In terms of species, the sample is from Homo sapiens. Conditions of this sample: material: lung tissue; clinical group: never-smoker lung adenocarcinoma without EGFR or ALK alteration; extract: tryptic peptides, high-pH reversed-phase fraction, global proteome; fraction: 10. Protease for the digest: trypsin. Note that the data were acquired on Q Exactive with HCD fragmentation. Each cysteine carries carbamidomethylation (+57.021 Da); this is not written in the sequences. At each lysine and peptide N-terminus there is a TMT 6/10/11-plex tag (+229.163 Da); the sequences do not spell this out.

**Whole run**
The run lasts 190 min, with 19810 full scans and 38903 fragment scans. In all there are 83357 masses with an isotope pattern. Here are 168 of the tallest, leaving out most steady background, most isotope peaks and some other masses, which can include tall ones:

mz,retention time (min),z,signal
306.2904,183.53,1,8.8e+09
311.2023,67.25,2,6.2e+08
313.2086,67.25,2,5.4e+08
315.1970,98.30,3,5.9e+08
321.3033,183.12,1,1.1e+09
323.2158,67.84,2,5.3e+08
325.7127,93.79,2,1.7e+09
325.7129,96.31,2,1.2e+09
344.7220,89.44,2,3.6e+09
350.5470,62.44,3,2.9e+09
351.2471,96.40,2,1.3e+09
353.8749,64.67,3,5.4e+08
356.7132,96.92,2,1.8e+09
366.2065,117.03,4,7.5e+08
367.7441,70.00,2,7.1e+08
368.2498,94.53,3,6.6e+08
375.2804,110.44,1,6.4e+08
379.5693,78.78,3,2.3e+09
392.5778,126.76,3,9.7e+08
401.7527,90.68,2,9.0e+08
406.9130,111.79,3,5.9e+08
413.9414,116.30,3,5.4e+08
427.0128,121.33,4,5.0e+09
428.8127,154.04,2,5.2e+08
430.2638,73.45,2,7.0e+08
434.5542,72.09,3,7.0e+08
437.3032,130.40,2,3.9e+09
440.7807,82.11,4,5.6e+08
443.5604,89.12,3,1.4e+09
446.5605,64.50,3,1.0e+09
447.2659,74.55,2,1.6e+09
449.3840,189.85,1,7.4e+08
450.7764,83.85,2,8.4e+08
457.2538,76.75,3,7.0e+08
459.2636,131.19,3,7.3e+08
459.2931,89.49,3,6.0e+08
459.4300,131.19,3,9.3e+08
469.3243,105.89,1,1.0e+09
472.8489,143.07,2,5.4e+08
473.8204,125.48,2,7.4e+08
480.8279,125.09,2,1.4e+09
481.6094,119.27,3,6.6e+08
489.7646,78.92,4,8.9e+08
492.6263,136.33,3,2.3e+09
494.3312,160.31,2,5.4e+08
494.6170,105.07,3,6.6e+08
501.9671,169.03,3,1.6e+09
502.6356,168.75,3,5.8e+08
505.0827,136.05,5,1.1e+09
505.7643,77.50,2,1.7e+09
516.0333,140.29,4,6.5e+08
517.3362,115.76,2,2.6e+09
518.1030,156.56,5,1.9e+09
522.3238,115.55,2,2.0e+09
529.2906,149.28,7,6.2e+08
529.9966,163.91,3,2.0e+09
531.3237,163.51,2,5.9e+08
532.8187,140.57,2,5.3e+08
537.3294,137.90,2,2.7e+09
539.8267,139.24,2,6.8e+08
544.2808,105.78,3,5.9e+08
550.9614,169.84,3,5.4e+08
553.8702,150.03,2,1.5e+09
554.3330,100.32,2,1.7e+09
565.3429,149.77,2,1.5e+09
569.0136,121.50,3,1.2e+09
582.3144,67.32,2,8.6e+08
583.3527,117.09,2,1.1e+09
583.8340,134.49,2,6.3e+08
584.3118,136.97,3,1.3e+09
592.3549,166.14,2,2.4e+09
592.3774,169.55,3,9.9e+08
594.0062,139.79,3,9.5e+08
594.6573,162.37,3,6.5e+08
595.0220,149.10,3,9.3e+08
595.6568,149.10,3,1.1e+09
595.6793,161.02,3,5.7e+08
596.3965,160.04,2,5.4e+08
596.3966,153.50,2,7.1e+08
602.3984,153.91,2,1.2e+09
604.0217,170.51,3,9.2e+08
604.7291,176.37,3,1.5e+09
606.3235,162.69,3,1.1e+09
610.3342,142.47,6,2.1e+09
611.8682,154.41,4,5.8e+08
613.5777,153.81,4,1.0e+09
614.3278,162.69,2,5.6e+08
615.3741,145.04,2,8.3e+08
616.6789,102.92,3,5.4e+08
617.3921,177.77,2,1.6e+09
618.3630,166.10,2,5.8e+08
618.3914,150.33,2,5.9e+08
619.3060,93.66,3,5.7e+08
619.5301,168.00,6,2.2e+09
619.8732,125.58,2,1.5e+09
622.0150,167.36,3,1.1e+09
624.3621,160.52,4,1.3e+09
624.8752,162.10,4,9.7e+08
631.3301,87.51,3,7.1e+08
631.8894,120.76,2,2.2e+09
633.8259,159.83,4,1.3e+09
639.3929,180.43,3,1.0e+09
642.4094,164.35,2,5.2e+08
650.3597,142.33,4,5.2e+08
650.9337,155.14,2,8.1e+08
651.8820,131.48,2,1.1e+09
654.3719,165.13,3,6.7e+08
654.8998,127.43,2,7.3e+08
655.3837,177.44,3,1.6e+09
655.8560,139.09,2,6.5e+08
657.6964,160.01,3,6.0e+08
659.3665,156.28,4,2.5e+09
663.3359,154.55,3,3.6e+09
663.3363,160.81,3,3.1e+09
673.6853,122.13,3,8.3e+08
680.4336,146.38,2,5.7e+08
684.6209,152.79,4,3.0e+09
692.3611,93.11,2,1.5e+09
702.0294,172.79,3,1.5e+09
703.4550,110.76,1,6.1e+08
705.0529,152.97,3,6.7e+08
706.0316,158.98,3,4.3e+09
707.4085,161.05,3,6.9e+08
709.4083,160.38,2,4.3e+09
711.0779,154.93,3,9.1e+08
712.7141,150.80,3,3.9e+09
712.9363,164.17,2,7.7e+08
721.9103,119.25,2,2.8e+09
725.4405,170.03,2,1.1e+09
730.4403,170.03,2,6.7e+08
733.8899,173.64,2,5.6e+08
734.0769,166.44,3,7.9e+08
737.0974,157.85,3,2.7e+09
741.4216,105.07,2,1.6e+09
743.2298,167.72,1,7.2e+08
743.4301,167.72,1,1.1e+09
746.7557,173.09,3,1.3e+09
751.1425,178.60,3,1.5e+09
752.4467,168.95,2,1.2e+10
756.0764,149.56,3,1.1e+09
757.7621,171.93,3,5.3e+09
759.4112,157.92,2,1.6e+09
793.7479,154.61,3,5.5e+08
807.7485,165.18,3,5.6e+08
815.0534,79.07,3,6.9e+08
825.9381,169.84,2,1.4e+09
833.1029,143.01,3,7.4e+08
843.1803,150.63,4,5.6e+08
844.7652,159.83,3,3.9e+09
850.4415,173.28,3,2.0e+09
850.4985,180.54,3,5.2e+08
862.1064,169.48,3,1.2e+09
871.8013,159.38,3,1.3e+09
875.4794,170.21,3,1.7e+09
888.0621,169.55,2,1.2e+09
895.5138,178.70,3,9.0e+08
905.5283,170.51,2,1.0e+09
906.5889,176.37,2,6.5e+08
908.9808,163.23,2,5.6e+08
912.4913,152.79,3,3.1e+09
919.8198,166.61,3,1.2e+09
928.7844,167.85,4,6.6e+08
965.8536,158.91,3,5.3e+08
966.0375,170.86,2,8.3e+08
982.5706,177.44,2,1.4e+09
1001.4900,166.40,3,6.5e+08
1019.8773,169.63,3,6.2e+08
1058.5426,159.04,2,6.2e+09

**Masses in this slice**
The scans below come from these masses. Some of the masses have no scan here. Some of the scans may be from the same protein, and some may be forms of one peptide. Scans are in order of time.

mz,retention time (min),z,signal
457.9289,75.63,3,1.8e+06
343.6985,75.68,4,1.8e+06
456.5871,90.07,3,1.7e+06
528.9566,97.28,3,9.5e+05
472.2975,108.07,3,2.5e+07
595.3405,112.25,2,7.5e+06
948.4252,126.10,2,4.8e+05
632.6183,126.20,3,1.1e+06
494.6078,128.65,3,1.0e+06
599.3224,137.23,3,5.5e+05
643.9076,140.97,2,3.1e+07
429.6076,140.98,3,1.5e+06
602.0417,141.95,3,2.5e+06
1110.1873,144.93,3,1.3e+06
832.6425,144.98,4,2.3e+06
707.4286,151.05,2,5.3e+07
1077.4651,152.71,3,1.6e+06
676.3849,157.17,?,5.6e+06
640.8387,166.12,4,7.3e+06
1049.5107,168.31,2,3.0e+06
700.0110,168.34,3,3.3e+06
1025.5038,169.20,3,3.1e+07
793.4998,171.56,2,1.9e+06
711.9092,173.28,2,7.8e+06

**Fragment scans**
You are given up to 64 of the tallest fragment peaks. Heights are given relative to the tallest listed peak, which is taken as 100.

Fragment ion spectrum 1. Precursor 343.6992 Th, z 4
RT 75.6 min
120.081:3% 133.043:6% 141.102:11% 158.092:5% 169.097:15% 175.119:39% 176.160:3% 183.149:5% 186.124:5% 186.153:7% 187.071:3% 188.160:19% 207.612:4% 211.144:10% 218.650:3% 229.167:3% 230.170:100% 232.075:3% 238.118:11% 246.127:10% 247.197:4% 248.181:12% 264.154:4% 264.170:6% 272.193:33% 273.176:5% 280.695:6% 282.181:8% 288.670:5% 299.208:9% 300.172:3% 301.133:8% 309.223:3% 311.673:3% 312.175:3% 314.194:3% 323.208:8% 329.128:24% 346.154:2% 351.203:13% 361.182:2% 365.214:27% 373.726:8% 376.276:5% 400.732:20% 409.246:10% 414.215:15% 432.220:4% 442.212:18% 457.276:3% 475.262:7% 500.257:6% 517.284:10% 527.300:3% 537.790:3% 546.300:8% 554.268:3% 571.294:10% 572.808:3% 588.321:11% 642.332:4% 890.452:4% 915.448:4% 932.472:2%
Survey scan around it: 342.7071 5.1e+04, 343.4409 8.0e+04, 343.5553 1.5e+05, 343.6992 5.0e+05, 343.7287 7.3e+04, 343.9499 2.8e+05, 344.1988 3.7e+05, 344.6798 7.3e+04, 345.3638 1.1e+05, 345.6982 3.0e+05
Candidates, best first:
  IPACIAGERR: confident
Peak identities: 133.043 immonium C(cam), 158.092 y1-NH3, 175.119 y1, 230.170 tag ion, 314.194 y2-NH3, 351.203 y6++, 500.257 y4-NH3, 517.284 y4, 571.294 y5-NH3, 588.321 y5, 915.448 y8-NH3, 932.472 y8

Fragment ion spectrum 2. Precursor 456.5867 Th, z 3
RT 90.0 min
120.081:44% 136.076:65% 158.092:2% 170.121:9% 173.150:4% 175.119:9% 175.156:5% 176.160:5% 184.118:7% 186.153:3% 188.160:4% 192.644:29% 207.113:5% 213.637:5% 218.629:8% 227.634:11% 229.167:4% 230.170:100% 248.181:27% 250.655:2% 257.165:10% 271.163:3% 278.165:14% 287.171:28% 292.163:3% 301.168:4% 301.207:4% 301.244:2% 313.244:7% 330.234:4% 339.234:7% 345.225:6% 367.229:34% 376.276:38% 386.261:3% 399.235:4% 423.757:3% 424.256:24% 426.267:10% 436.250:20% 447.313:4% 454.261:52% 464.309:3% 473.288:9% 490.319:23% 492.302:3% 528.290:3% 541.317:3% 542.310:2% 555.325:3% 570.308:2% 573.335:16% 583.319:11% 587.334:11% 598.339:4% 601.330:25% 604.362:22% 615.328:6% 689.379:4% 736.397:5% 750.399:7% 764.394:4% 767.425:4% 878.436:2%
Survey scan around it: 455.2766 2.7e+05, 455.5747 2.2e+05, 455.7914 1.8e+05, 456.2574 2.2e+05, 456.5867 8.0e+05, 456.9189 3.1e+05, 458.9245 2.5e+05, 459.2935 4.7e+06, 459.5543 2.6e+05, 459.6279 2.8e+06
Candidates, best first:
  HSFYNNK: confident
Peak identities: 120.081 immonium F, 136.076 immonium Y, 184.118 b1++, 218.629 b2-H2O++, 227.634 b2++, 230.170 tag ion, 292.163 b3-H2O++, 301.168 b3++, 339.234 a1, 367.229 b1, 376.276 y1, 426.267 a2, 436.250 b2-H2O, 454.261 b2, 473.288 y2-NH3, 490.319 y2, 573.335 a3, 583.319 b3-H2O, 587.334 y3-NH3, 601.330 b3, 604.362 y3, 736.397 a4, 750.399 y4-NH3, 764.394 b4, 767.425 y4, 878.436 b5

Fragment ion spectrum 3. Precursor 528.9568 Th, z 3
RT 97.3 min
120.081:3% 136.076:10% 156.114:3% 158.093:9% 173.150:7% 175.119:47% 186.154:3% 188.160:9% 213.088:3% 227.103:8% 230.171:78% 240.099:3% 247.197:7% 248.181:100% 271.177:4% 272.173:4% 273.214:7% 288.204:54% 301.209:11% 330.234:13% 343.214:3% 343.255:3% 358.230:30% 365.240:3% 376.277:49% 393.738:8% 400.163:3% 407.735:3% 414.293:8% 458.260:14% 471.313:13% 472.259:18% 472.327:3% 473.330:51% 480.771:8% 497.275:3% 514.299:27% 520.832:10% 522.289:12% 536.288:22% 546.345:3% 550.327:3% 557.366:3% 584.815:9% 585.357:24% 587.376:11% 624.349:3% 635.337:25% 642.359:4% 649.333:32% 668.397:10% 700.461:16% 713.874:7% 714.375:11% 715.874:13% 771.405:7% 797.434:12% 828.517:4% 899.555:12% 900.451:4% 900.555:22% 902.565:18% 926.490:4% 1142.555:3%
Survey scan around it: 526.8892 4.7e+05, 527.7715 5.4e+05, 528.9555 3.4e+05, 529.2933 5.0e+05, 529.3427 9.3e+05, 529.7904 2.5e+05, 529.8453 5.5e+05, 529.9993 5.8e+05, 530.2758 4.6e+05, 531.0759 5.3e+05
Candidates, best first:
  ALDREEQPEIR: confident
Peak identities: 158.093 y1-NH3, 175.119 y1, 230.171 tag ion, 271.177 y2-NH3, 273.214 a1, 288.204 y2, 301.209 b1, 343.214 b4++, 407.735 b5++, 414.293 b2, 472.259 b6++, 497.275 y4-NH3, 514.299 y4, 536.288 b7++, 584.815 b8++, 624.349 y5-H2O, 642.359 y5, 649.333 b9++, 668.397 b4-NH3, 771.405 y6, 797.434 b5-NH3, 900.451 y7, 926.490 b6-NH3

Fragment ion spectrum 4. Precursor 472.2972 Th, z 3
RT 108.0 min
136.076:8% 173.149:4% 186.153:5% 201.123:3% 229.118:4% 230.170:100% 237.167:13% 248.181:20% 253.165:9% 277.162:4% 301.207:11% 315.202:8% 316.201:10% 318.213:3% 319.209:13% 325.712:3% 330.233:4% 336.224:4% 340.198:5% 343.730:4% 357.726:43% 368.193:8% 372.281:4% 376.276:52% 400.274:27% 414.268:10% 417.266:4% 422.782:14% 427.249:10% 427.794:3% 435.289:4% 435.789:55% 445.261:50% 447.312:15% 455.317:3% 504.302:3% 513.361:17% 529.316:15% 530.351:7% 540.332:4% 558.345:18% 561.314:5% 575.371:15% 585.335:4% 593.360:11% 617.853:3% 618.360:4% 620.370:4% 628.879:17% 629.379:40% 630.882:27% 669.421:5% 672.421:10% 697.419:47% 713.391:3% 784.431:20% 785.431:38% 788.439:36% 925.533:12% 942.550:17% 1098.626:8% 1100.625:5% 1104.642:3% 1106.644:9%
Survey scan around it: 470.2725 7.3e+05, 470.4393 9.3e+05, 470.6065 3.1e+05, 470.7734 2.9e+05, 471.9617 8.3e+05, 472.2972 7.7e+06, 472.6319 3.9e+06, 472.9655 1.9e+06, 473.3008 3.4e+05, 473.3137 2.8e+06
Candidates, best first:
  QSLRLDPK: confident
Peak identities: 230.170 tag ion, 237.167 y2++, 330.233 a1, 357.726 b4++, 376.276 y1, 414.268 b5++, 417.266 a2, 427.249 b2-H2O, 445.261 b2, 455.317 y2-H2O, 530.351 a3, 540.332 b3-H2O, 558.345 b3, 697.419 b4-NH3, 925.533 b6-NH3, 942.550 b6

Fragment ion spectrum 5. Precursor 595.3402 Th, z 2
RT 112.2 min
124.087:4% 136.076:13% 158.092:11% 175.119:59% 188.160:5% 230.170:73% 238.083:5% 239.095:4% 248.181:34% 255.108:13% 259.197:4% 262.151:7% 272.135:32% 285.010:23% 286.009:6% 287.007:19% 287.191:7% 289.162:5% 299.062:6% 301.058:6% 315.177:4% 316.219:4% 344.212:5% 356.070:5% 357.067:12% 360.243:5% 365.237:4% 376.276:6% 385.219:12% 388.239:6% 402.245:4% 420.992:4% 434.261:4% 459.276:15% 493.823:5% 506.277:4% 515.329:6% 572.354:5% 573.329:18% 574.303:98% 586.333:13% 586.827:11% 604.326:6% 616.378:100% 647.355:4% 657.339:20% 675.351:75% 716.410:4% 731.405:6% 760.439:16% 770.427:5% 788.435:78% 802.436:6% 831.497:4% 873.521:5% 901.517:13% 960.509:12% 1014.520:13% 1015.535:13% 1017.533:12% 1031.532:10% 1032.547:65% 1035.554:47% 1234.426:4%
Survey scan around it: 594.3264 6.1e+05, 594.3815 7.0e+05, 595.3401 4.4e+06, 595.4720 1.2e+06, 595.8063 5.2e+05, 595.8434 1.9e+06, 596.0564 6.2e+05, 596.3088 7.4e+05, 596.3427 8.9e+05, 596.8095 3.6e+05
Candidates, best first:
  GTADTLLNR: confident
Peak identities: 158.092 y1-NH3, 175.119 y1, 230.170 tag ion, 259.197 a1, 272.135 y2-NH3, 287.191 b1, 289.162 y2, 360.243 a2, 385.219 y3-NH3, 388.239 b2, 402.245 y3, 459.276 b3, 515.329 y4, 574.303 b4, 586.333 p-H2O++, 586.827 p-NH3++, 616.378 y5, 647.355 a5, 657.339 b5-H2O, 675.351 b5, 731.405 y6, 760.439 a6, 770.427 b6-H2O, 788.435 b6, 802.436 y7, 873.521 a7, 901.517 b7

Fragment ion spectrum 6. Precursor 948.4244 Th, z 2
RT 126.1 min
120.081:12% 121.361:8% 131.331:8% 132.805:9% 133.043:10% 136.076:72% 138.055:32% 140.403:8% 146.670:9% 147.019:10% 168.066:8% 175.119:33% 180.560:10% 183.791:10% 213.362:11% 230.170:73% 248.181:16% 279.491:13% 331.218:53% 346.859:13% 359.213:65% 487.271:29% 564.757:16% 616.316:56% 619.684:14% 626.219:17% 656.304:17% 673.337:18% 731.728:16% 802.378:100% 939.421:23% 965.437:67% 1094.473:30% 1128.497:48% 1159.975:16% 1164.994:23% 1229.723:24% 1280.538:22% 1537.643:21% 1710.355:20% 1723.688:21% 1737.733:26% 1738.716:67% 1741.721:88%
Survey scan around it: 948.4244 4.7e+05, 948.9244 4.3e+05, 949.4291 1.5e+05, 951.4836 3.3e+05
Candidates, best first:
  EQEGEYYCTAFNR: confident
Peak identities: 120.081 immonium F, 133.043 immonium C(cam), 136.076 immonium Y, 175.119 y1, 230.170 tag ion, 331.218 a1, 359.213 b1, 487.271 b2, 616.316 b3, 656.304 b4-NH3, 673.337 b4, 802.378 b5, 939.421 p-H2O++, 965.437 b6, 1094.473 y8, 1128.497 b7, 1280.538 y10, 1537.643 y12

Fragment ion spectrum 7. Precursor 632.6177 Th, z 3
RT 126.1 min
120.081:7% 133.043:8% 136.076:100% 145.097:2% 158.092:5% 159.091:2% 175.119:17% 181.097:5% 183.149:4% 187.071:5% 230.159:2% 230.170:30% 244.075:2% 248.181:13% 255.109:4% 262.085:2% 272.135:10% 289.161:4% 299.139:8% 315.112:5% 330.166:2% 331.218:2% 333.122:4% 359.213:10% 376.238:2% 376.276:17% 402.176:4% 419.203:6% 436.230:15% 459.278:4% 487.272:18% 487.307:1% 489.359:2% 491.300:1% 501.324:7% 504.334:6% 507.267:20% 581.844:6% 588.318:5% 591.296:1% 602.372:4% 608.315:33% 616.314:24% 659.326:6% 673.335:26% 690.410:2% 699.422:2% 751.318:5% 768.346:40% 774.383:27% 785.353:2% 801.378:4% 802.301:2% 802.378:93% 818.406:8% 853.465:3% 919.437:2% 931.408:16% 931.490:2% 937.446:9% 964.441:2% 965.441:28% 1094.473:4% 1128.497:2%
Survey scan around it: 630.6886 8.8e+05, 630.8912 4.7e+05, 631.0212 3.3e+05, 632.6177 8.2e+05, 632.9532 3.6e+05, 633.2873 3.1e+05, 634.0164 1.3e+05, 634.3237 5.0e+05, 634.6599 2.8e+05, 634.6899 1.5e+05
Same neutral mass as scan 6, at another charge and at about the same time. Recurring here: that scan's b2, b3, b4, b5, b6, b7, y1 and y8.
Candidates, best first:
  EQEGEYYCTAFNR: confident
Peak identities: 120.081 immonium F, 133.043 immonium C(cam), 136.076 immonium Y, 158.092 y1-NH3, 175.119 y1, 187.071 internal EG, 230.170 tag ion, 244.075 internal CT-H2O, 262.085 internal CT, 272.135 y2-NH3, 289.161 y2, 315.112 internal CTA-H2O, 331.218 a1, 333.122 internal CTA, 359.213 b1, 419.203 y3-NH3, 436.230 y3, 459.278 a2, 487.272 b2, 507.267 y4, 588.318 a3, 608.315 y5, 616.314 b3, 673.335 b4, 751.318 y6-NH3, 768.346 y6, 774.383 a5, 785.353 b5-NH3, 802.378 b5, 931.408 y7, 937.446 a6, 965.441 b6, 1094.473 y8, 1128.497 b7

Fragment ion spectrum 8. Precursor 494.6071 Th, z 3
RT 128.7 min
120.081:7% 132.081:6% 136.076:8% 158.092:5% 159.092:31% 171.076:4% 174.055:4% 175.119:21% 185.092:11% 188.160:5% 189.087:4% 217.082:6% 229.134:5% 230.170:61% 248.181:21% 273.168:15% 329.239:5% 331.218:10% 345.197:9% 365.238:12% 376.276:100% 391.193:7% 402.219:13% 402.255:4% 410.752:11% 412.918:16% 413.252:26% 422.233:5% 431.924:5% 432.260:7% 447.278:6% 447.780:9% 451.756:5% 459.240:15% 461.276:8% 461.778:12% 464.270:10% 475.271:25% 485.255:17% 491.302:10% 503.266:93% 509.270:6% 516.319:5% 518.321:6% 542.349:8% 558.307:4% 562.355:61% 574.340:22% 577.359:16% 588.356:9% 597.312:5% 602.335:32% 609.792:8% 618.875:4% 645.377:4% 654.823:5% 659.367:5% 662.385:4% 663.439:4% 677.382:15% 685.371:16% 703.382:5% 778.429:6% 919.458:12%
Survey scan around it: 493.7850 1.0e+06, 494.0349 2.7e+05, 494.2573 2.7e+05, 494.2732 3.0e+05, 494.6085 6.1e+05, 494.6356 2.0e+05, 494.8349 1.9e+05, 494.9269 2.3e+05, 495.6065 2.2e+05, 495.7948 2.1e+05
Candidates, best first:
  DGTVTTDWK picked at isotope +1: confident
Peak identities: 159.092 immonium W, 189.087 internal TD-CO, 217.082 internal TD, 230.170 tag ion, 273.168 y2-NH3++, 345.197 b1, 376.276 y1, 402.219 b2, 475.271 a3, 485.255 b3-H2O, 503.266 b3, 562.355 y2, 574.340 a4, 602.335 b4, 659.367 y3-H2O, 677.382 y3, 685.371 b5-H2O, 703.382 b5, 778.429 y4, 919.458 b7

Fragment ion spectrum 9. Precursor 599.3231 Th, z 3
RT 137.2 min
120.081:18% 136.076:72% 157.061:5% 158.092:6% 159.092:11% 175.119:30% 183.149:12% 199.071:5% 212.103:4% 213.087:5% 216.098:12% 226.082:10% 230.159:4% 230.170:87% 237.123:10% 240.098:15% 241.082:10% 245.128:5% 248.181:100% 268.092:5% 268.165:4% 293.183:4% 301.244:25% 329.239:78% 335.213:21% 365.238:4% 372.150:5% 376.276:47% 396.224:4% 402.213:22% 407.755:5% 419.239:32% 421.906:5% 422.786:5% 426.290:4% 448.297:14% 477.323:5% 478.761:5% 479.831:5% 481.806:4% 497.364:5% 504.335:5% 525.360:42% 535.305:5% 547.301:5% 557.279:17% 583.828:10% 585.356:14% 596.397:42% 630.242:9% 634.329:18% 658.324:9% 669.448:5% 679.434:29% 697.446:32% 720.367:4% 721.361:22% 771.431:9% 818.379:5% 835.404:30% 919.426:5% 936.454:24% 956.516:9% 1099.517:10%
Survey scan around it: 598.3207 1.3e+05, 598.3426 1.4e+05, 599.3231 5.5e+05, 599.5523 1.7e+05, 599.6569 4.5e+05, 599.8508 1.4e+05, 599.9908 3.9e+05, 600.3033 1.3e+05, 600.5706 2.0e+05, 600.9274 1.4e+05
Candidates, best first:
  VPVATYTNSSQPFR: confident
Peak identities: 120.081 immonium F, 136.076 immonium Y, 158.092 y1-NH3, 175.119 y1, 216.098 internal TN, 230.170 tag ion, 245.128 internal PF, 268.165 internal PVA, 301.244 a1, 329.239 b1, 402.213 y3-NH3, 419.239 y3, 426.290 b2, 497.364 a3, 525.360 b3, 547.301 y4, 596.397 b4, 634.329 y5, 669.448 a5, 679.434 b5-H2O, 697.446 b5, 721.361 y6, 818.379 y7-NH3, 835.404 y7, 919.426 y8-NH3, 936.454 y8, 1099.517 y9

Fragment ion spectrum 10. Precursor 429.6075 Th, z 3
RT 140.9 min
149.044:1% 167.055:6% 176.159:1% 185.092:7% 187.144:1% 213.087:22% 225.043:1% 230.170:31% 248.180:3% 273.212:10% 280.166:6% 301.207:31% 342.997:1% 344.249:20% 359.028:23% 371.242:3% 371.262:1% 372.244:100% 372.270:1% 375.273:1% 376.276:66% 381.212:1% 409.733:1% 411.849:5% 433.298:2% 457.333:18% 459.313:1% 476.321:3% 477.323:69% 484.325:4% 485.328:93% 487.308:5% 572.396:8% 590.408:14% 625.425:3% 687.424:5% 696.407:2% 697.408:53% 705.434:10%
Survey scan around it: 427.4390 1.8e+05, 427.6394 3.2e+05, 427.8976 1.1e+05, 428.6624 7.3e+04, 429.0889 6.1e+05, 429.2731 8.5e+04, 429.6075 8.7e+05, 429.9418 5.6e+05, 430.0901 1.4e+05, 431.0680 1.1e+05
Candidates, best first:
  AALPDLTK: confident
Peak identities: 185.092 internal PD-CO, 213.087 internal PD, 230.170 tag ion, 273.212 a1, 301.207 b1, 344.249 a2, 372.244 b2, 376.276 y1, 457.333 a3, 459.313 y2-H2O, 477.323 y2, 485.328 b3, 572.396 y3-H2O, 590.408 y3, 687.424 y4-H2O, 697.408 b5, 705.434 y4

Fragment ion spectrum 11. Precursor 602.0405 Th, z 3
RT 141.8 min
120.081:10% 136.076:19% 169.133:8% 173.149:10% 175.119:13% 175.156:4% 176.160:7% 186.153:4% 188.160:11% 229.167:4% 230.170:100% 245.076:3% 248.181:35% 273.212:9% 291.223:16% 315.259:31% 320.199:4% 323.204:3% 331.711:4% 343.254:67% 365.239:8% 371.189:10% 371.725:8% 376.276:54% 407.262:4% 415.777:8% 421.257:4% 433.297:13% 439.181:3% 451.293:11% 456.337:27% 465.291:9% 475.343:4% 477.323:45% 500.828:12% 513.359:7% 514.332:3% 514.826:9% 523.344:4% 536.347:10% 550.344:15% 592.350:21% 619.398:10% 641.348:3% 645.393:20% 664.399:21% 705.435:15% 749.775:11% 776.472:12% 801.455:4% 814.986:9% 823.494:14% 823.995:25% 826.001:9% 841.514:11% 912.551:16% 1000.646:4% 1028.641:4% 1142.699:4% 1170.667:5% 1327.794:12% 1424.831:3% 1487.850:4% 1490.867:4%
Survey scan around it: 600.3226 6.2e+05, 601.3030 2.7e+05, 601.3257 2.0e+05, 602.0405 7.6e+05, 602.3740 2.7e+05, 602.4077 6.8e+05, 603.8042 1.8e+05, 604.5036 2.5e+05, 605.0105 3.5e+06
Candidates, best first: unidentified

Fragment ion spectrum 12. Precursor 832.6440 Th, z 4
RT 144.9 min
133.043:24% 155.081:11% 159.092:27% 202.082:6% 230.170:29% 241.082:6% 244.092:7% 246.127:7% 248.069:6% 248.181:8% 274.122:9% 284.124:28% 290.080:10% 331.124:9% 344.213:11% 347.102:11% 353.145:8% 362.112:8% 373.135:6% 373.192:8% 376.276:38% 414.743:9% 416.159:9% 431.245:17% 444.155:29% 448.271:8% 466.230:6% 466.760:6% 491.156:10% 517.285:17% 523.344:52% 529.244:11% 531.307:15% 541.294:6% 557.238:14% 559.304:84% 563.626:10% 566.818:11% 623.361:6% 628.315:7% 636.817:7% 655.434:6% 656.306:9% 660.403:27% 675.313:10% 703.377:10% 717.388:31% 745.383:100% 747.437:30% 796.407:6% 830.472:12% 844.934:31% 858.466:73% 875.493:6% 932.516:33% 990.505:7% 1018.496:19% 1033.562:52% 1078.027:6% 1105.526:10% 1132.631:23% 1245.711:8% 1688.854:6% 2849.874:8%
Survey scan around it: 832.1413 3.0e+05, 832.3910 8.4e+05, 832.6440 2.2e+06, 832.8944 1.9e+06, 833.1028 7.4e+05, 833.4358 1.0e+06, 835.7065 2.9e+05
Candidates, best first:
  NSQWICSNEECPGECLVTGQSHFK picked at isotope +2: confident
Peak identities: 133.043 immonium C(cam), 155.081 internal PG, 159.092 immonium W, 202.082 internal SN, 230.170 tag ion, 244.092 internal NE, 246.127 internal IC-CO, 248.069 internal CS, 274.122 internal IC, 284.124 internal PGE, 290.080 internal EC, 331.124 internal SNE, 344.213 b1, 347.102 internal GEC, 362.112 internal CSN, 373.135 internal NEE, 373.192 internal CLV, 376.276 y1, 431.245 b2, 444.155 internal ECPG, 466.760 y6++, 491.156 internal CSNE, 517.285 y7++, 523.344 y2, 531.307 a3, 541.294 b3-H2O, 557.238 internal PGECL, 559.304 b3, 563.626 y13+++, 566.818 y8++, 623.361 y9++, 656.306 internal PGECLV, 660.403 y3, 703.377 y10++, 717.388 a4, 745.383 b4, 747.437 y4, 796.407 y12++, 830.472 a5, 844.934 y13++, 858.466 b5, 875.493 y5, 932.516 y6, 990.505 a6, 1018.496 b6, 1033.562 y7, 1105.526 b7, 1132.631 y8, 1245.711 y9, 1688.854 y13

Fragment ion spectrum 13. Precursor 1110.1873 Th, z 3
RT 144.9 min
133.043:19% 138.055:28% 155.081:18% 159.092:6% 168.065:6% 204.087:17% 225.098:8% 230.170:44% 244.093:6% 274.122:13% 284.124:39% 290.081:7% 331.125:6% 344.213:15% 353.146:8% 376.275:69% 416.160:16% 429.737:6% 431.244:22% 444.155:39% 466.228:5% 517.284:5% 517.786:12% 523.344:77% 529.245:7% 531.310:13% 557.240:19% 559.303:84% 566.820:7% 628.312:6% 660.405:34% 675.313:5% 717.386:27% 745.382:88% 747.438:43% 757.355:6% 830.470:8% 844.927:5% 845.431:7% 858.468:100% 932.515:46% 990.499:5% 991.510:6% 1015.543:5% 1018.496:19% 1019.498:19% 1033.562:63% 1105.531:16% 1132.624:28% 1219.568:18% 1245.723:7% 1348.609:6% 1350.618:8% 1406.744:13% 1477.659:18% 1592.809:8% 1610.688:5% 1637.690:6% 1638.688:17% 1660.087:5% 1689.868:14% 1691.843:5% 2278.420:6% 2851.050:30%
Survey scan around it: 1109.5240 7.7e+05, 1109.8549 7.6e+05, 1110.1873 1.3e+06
Candidates, best first:
  NSQWICSNEECPGECLVTGQSHFK picked at isotope +3: confident
Peak identities: 133.043 immonium C(cam), 155.081 internal PG, 159.092 immonium W, 225.098 internal SH, 230.170 tag ion, 244.093 internal NE, 274.122 internal IC, 284.124 internal PGE, 290.081 internal EC, 331.125 internal SNE, 344.213 b1, 376.275 y1, 429.737 y5-NH3++, 431.244 b2, 444.155 internal ECPG, 517.284 y7++, 517.786 y7++ isotope, 523.344 y2, 531.310 a3, 557.240 internal PGECL, 559.303 b3, 566.820 y8++, 660.405 y3, 717.386 a4, 745.382 b4, 747.438 y4, 830.470 a5, 844.927 y13++, 845.431 y13++ isotope, 858.468 b5, 932.515 y6, 990.499 a6, 991.510 a6 isotope, 1015.543 y7-H2O, 1018.496 b6, 1019.498 b6 isotope, 1033.562 y7, 1105.531 b7, 1132.624 y8, 1219.568 b8, 1245.723 y9, 1348.609 b9, 1477.659 b10, 1637.690 b11, 1638.688 b11 isotope

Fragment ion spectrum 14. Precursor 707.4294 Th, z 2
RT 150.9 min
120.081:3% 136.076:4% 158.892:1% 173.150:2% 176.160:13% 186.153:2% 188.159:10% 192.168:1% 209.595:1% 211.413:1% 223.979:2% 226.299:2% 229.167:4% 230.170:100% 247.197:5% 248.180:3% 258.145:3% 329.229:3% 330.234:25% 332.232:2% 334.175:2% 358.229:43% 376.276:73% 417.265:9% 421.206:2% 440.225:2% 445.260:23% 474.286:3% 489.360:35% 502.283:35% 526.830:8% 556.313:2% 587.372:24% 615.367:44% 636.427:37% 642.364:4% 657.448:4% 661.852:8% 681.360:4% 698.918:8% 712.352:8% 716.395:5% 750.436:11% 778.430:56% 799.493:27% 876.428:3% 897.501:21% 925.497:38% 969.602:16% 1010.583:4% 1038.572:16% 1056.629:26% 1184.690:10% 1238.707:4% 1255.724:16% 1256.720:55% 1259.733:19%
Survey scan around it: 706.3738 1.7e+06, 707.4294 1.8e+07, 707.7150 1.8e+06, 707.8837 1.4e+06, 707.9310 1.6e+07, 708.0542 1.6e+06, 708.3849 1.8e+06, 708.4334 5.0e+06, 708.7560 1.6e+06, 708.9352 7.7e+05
Candidates, best first:
  QSGLYFIK: fairly confident
Peak identities: 120.081 immonium F, 136.076 immonium Y, 230.170 tag ion, 258.145 internal SGL, 330.234 a1, 334.175 internal GLY, 358.229 b1, 376.276 y1, 417.265 a2, 421.206 internal SGLY, 445.260 b2, 474.286 a3, 489.360 y2, 502.283 b3, 587.372 a4, 615.367 b4, 636.427 y3, 698.918 p-NH3++, 750.436 a5, 778.430 b5, 799.493 y4, 897.501 a6, 925.497 b6, 969.602 y6, 1010.583 a7, 1038.572 b7, 1056.629 y7

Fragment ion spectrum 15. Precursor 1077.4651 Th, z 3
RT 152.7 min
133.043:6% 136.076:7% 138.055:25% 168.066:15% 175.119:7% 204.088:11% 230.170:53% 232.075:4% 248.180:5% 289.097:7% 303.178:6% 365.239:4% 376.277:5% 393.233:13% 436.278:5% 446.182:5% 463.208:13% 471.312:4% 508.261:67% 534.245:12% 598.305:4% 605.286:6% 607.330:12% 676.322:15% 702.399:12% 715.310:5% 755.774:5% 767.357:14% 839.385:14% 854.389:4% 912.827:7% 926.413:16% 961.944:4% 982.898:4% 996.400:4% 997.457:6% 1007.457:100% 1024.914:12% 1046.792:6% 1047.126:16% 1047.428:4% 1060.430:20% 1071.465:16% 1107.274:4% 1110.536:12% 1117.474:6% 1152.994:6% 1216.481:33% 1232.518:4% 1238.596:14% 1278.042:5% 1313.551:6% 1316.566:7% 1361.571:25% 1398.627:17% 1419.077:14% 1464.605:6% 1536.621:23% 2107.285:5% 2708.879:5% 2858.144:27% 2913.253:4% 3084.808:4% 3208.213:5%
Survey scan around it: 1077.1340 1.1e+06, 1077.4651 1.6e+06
Candidates, best first:
  YDVCSCSDGRECLCGALASYAAACAGR picked at isotope +1: confident
Peak identities: 133.043 immonium C(cam), 136.076 immonium Y, 175.119 y1, 230.170 tag ion, 232.075 internal AC, 289.097 internal CGA, 303.178 y3, 365.239 a1, 393.233 b1, 446.182 y4-NH3, 463.208 y4, 508.261 b2, 534.245 y5, 605.286 y6, 607.330 b3, 676.322 y7, 715.310 b10++, 767.357 b4, 839.385 y8, 854.389 b5, 926.413 y9, 996.400 b14++, 997.457 y10, 1007.457 y19++, 1024.914 b15++, 1060.430 b16++, 1071.465 p-NH3+++, 1110.536 y11, 1216.481 b8, 1238.596 y13, 1361.571 y25++, 1398.627 y14, 1419.077 y26++

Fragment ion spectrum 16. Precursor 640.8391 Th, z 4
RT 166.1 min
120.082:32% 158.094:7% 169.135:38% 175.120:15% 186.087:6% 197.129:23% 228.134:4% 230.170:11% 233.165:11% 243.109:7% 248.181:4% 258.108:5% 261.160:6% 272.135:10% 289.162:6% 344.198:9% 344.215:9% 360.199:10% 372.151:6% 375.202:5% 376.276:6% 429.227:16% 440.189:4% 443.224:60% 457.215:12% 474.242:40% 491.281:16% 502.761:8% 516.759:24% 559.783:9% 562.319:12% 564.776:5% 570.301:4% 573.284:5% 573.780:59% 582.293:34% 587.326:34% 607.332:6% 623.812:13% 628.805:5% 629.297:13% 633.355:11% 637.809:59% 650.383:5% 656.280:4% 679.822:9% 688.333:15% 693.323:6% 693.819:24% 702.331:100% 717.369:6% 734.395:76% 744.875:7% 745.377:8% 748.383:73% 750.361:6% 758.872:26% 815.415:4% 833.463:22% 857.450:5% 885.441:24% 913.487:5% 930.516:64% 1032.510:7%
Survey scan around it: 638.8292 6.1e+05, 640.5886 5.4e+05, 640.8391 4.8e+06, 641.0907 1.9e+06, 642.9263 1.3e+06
Candidates, best first:
  NFAADHFNQEILPVFLNANR picked at isotope +1: confident
Peak identities: 120.082 immonium F, 158.094 y1-NH3, 169.135 internal PV-CO, 175.120 y1, 186.087 internal NA, 197.129 internal PV, 228.134 internal LN, 230.170 tag ion, 233.165 internal FL-CO, 243.109 internal NQ, 258.108 internal QE, 261.160 internal FL, 272.135 y2-NH3, 289.162 y2, 344.198 internal PVF, 344.215 b1, 360.199 y3, 372.151 internal NQE, 375.202 internal FLN, 443.224 b6++, 457.215 y4-NH3, 474.242 y4, 491.281 b2, 516.759 b7++, 562.319 b3, 564.776 b8-H2O++, 570.301 y5-NH3, 573.780 b8++, 587.326 y5, 628.805 b9-H2O++, 629.297 b9-NH3++, 633.355 b4, 637.809 b9++, 693.323 b10-H2O++, 693.819 b10-NH3++, 702.331 b10++, 717.369 y6-NH3, 734.395 y6, 748.383 b5, 750.361 b11-NH3++, 758.872 b11++, 815.415 b12++, 833.463 y7, 857.450 a6, 885.441 b6, 930.516 y8, 1032.510 b7

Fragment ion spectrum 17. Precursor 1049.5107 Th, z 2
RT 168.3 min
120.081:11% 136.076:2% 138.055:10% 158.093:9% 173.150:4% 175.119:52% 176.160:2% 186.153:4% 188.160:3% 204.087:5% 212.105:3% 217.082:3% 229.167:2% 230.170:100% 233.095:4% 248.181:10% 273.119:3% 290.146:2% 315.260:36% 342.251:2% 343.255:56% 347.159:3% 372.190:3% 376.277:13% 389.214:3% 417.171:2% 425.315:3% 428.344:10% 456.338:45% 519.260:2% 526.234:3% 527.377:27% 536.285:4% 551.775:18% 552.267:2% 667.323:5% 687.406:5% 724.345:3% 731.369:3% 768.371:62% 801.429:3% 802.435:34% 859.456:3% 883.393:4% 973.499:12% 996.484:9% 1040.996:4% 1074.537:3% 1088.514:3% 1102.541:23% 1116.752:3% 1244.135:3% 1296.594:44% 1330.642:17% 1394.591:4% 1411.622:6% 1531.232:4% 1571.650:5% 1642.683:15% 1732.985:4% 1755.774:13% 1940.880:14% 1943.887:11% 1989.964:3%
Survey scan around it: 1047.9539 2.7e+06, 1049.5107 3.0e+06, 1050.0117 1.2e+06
Candidates, best first:
  LLACDGNEIDTMFVDR: confident
Peak identities: 120.081 immonium F, 158.093 y1-NH3, 175.119 y1, 217.082 internal DT, 230.170 tag ion, 233.095 internal TM, 273.119 y2-NH3, 290.146 y2, 315.260 a1, 343.255 b1, 372.190 y3-NH3, 389.214 y3, 428.344 a2, 456.338 b2, 519.260 y4-NH3, 527.377 b3, 536.285 y4, 667.323 y5, 687.406 b4, 768.371 y6, 802.435 b5, 859.456 b6, 883.393 y7, 973.499 b7, 996.484 y8, 1040.996 p-NH3++, 1102.541 b8, 1296.594 y11, 1330.642 b10, 1394.591 y12-NH3, 1411.622 y12, 1571.650 y13, 1642.683 y14, 1755.774 y15

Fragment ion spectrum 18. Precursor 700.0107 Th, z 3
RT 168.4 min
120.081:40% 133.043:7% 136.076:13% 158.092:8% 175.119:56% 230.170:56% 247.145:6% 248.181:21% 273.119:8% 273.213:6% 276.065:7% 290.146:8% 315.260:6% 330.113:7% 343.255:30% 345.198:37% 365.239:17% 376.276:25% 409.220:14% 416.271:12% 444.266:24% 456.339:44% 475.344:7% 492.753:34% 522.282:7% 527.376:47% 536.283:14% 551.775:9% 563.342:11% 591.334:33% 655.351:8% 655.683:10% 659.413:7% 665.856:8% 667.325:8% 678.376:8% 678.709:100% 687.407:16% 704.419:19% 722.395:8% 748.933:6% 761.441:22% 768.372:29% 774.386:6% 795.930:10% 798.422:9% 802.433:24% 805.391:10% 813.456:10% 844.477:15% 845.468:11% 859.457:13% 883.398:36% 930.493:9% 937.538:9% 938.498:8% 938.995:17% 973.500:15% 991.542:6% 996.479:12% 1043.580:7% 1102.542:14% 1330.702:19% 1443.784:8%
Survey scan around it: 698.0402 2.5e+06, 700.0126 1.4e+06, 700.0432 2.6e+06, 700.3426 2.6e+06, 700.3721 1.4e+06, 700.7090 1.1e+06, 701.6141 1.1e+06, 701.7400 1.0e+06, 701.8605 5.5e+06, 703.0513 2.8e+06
Same neutral mass as scan 17, at another charge and at about the same time. Recurring here: that scan's b8, y1, y2, y4, y5, y6, y7 and y8.
Candidates, best first:
  LLACDGNEIDTMFVDR: confident
Peak identities: 120.081 immonium F, 133.043 immonium C(cam), 158.092 y1-NH3, 175.119 y1, 230.170 tag ion, 273.119 y2-NH3, 290.146 y2, 315.260 a1, 343.255 b1, 456.339 b2, 527.376 b3, 536.283 y4, 659.413 a4, 667.325 y5, 687.407 b4, 768.372 y6, 802.433 b5, 859.457 b6, 883.398 y7, 973.500 b7, 996.479 y8, 1102.542 b8

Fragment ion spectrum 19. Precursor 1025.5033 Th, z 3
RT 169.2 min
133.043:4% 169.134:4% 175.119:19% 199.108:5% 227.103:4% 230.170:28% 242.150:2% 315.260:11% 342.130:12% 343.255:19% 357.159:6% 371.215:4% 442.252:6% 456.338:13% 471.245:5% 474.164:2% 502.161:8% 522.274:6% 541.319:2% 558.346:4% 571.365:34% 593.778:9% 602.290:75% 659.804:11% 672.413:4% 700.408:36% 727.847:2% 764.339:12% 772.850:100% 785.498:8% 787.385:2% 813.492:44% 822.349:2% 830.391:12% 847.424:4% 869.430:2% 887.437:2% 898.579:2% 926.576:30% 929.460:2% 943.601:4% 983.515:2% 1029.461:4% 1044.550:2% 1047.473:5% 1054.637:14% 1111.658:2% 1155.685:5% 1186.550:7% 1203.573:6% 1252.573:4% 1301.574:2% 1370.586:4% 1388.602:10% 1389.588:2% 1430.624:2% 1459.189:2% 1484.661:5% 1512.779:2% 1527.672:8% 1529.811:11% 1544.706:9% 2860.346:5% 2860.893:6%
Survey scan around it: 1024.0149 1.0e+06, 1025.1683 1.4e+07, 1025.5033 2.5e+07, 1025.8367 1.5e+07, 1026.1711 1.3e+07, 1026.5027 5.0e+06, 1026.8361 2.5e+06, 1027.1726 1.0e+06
Candidates, best first:
  ILDELLQTCVDPEDCPVCEVAGRR picked at isotope +1: confident
Peak identities: 133.043 immonium C(cam), 175.119 y1, 199.108 internal PE-CO, 227.103 internal PE, 230.170 tag ion, 242.150 internal LQ, 315.260 a1, 342.130 internal DPE, 343.255 b1, 357.159 internal CPV, 371.215 y3-NH3, 442.252 y4-NH3, 456.338 b2, 471.245 internal LDEL, 502.161 internal PEDC, 522.274 y9++, 541.319 y5-NH3, 558.346 y5, 571.365 b3, 593.778 y10-NH3++, 602.290 y10++, 659.804 y11++, 672.413 a4, 700.408 b4, 764.339 y13-NH3++, 772.850 y13++, 785.498 a5, 813.492 b5, 830.391 y7-NH3, 847.424 y7, 898.579 a6, 926.576 b6, 929.460 y8-NH3, 1054.637 b7, 1155.685 b8, 1186.550 y10-NH3, 1203.573 y10, 1301.574 y11-NH3, 1430.624 y12-NH3, 1512.779 b11-NH3, 1527.672 y13-NH3, 1529.811 b11, 1544.706 y13

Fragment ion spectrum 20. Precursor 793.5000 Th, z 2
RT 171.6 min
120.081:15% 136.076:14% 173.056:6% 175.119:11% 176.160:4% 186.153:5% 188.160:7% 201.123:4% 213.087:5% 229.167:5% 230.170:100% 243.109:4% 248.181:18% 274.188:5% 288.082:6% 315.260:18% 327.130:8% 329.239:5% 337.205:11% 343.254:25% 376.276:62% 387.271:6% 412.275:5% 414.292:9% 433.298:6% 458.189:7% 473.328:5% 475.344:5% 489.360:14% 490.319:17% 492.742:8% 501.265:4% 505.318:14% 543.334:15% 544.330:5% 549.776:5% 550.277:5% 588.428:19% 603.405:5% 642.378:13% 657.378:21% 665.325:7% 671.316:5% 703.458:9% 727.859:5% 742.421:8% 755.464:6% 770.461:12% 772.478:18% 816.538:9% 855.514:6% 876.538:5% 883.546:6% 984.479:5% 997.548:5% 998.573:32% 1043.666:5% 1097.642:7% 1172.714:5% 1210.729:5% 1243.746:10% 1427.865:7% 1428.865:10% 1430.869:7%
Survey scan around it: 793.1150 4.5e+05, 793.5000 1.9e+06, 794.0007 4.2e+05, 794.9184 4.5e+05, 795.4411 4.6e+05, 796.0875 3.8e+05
Candidates, best first:
  IAENLLDVIK: confident
Peak identities: 230.170 tag ion, 315.260 a1, 343.254 b1, 376.276 y1, 414.292 b2, 489.360 y2, 543.334 b3, 588.428 y3, 657.378 b4, 703.458 y4, 770.461 b5, 816.538 y5, 883.546 b6, 998.573 b7, 1043.666 y7, 1097.642 b8, 1172.714 y8, 1210.729 b9, 1243.746 y9

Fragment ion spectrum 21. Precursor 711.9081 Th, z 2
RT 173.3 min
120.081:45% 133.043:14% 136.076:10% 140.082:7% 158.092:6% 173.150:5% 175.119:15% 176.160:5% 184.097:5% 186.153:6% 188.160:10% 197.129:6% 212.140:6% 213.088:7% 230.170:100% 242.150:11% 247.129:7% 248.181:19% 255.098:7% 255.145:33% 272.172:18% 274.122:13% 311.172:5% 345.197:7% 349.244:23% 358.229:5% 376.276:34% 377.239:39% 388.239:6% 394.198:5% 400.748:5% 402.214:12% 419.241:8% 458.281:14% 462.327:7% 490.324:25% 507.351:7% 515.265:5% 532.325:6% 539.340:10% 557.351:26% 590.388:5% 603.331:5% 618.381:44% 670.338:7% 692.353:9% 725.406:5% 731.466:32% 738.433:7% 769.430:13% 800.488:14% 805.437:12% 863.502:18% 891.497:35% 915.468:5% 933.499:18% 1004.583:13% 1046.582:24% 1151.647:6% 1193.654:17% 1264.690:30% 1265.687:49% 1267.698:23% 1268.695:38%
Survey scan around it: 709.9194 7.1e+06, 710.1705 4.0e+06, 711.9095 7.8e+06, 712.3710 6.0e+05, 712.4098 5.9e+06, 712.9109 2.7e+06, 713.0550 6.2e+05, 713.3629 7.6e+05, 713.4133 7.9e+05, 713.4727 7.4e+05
Candidates, best first:
  FLQLCIFPR: confident
Peak identities: 120.081 immonium F, 133.043 immonium C(cam), 158.092 y1-NH3, 175.119 y1, 230.170 tag ion, 242.150 internal LQ, 255.145 y2-NH3, 272.172 y2, 274.122 internal LC, 349.244 a1, 377.239 b1, 402.214 y3-NH3, 419.241 y3, 462.327 a2, 490.324 b2, 515.265 internal LQLC, 532.325 y4, 590.388 a3, 618.381 b3, 692.353 y5, 731.466 b4, 805.437 y6, 863.502 a5, 891.497 b5, 933.499 y7, 1004.583 b6, 1046.582 y8, 1151.647 b7

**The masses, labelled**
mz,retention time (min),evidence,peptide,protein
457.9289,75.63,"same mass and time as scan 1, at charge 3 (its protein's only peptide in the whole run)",IPACIAGERR,DEFA1 (or a close relative) (rests on one peptide)
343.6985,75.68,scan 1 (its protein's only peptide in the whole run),IPACIAGERR,DEFA1 (or a close relative) (rests on one peptide)
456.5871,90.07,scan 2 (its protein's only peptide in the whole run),HSFYNNK,ZC3H7B (rests on one peptide)
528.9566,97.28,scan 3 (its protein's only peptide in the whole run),ALDREEQPEIR,PCDHB2 (rests on one peptide)
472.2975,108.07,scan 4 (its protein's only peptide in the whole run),QSLRLDPK,TECR (rests on one peptide)
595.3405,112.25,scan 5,GTADTLLNR,ABHD16A
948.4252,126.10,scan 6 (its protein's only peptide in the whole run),EQEGEYYCTAFNR,PECAM1 (rests on one peptide)
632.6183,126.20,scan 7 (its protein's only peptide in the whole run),EQEGEYYCTAFNR,PECAM1 (rests on one peptide)
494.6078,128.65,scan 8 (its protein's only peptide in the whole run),DGTVTTDWK picked at isotope +1,VWF (rests on one peptide)
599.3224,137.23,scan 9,VPVATYTNSSQPFR,POLD2
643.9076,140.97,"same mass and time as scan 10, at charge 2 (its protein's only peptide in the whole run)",AALPDLTK,DNAJC3 (rests on one peptide)
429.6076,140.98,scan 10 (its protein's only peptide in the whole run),AALPDLTK,DNAJC3 (rests on one peptide)
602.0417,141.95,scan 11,not assigned,-
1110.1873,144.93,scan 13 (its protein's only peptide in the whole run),NSQWICSNEECPGECLVTGQSHFK picked at isotope +3,VWF (rests on one peptide)
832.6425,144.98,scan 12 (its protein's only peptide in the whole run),NSQWICSNEECPGECLVTGQSHFK picked at isotope +2,VWF (rests on one peptide)
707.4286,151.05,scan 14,QSGLYFIK,FGG
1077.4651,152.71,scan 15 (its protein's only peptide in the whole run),YDVCSCSDGRECLCGALASYAAACAGR picked at isotope +1,VWF (rests on one peptide)
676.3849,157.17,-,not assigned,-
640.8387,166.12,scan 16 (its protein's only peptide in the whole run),NFAADHFNQEILPVFLNANR picked at isotope +1,DARS2 (rests on one peptide)
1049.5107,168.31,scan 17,LLACDGNEIDTMFVDR,ABHD16A
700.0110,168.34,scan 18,LLACDGNEIDTMFVDR,ABHD16A
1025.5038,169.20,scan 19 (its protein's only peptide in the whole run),ILDELLQTCVDPEDCPVCEVAGRR picked at isotope +1,VWF (rests on one peptide)
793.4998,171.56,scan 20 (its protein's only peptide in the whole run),IAENLLDVIK,AHCTF1 (rests on one peptide)
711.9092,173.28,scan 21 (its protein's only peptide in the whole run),FLQLCIFPR,THOC2 (rests on one peptide)

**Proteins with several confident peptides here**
- Scans 5, 17 and 18: 2 peptides of Phosphatidylserine lipase ABHD16A (ABHD16A, O95870). These scans cover residues 191-199 and 255-270 of its 558 residues.
- Scans 8, 12, 13, 15 and 19: 4 peptides of von Willebrand factor (VWF, P04275). These scans cover residues 374-397, 610-636, 1182-1205 and 2100-2108 of its 2813 residues.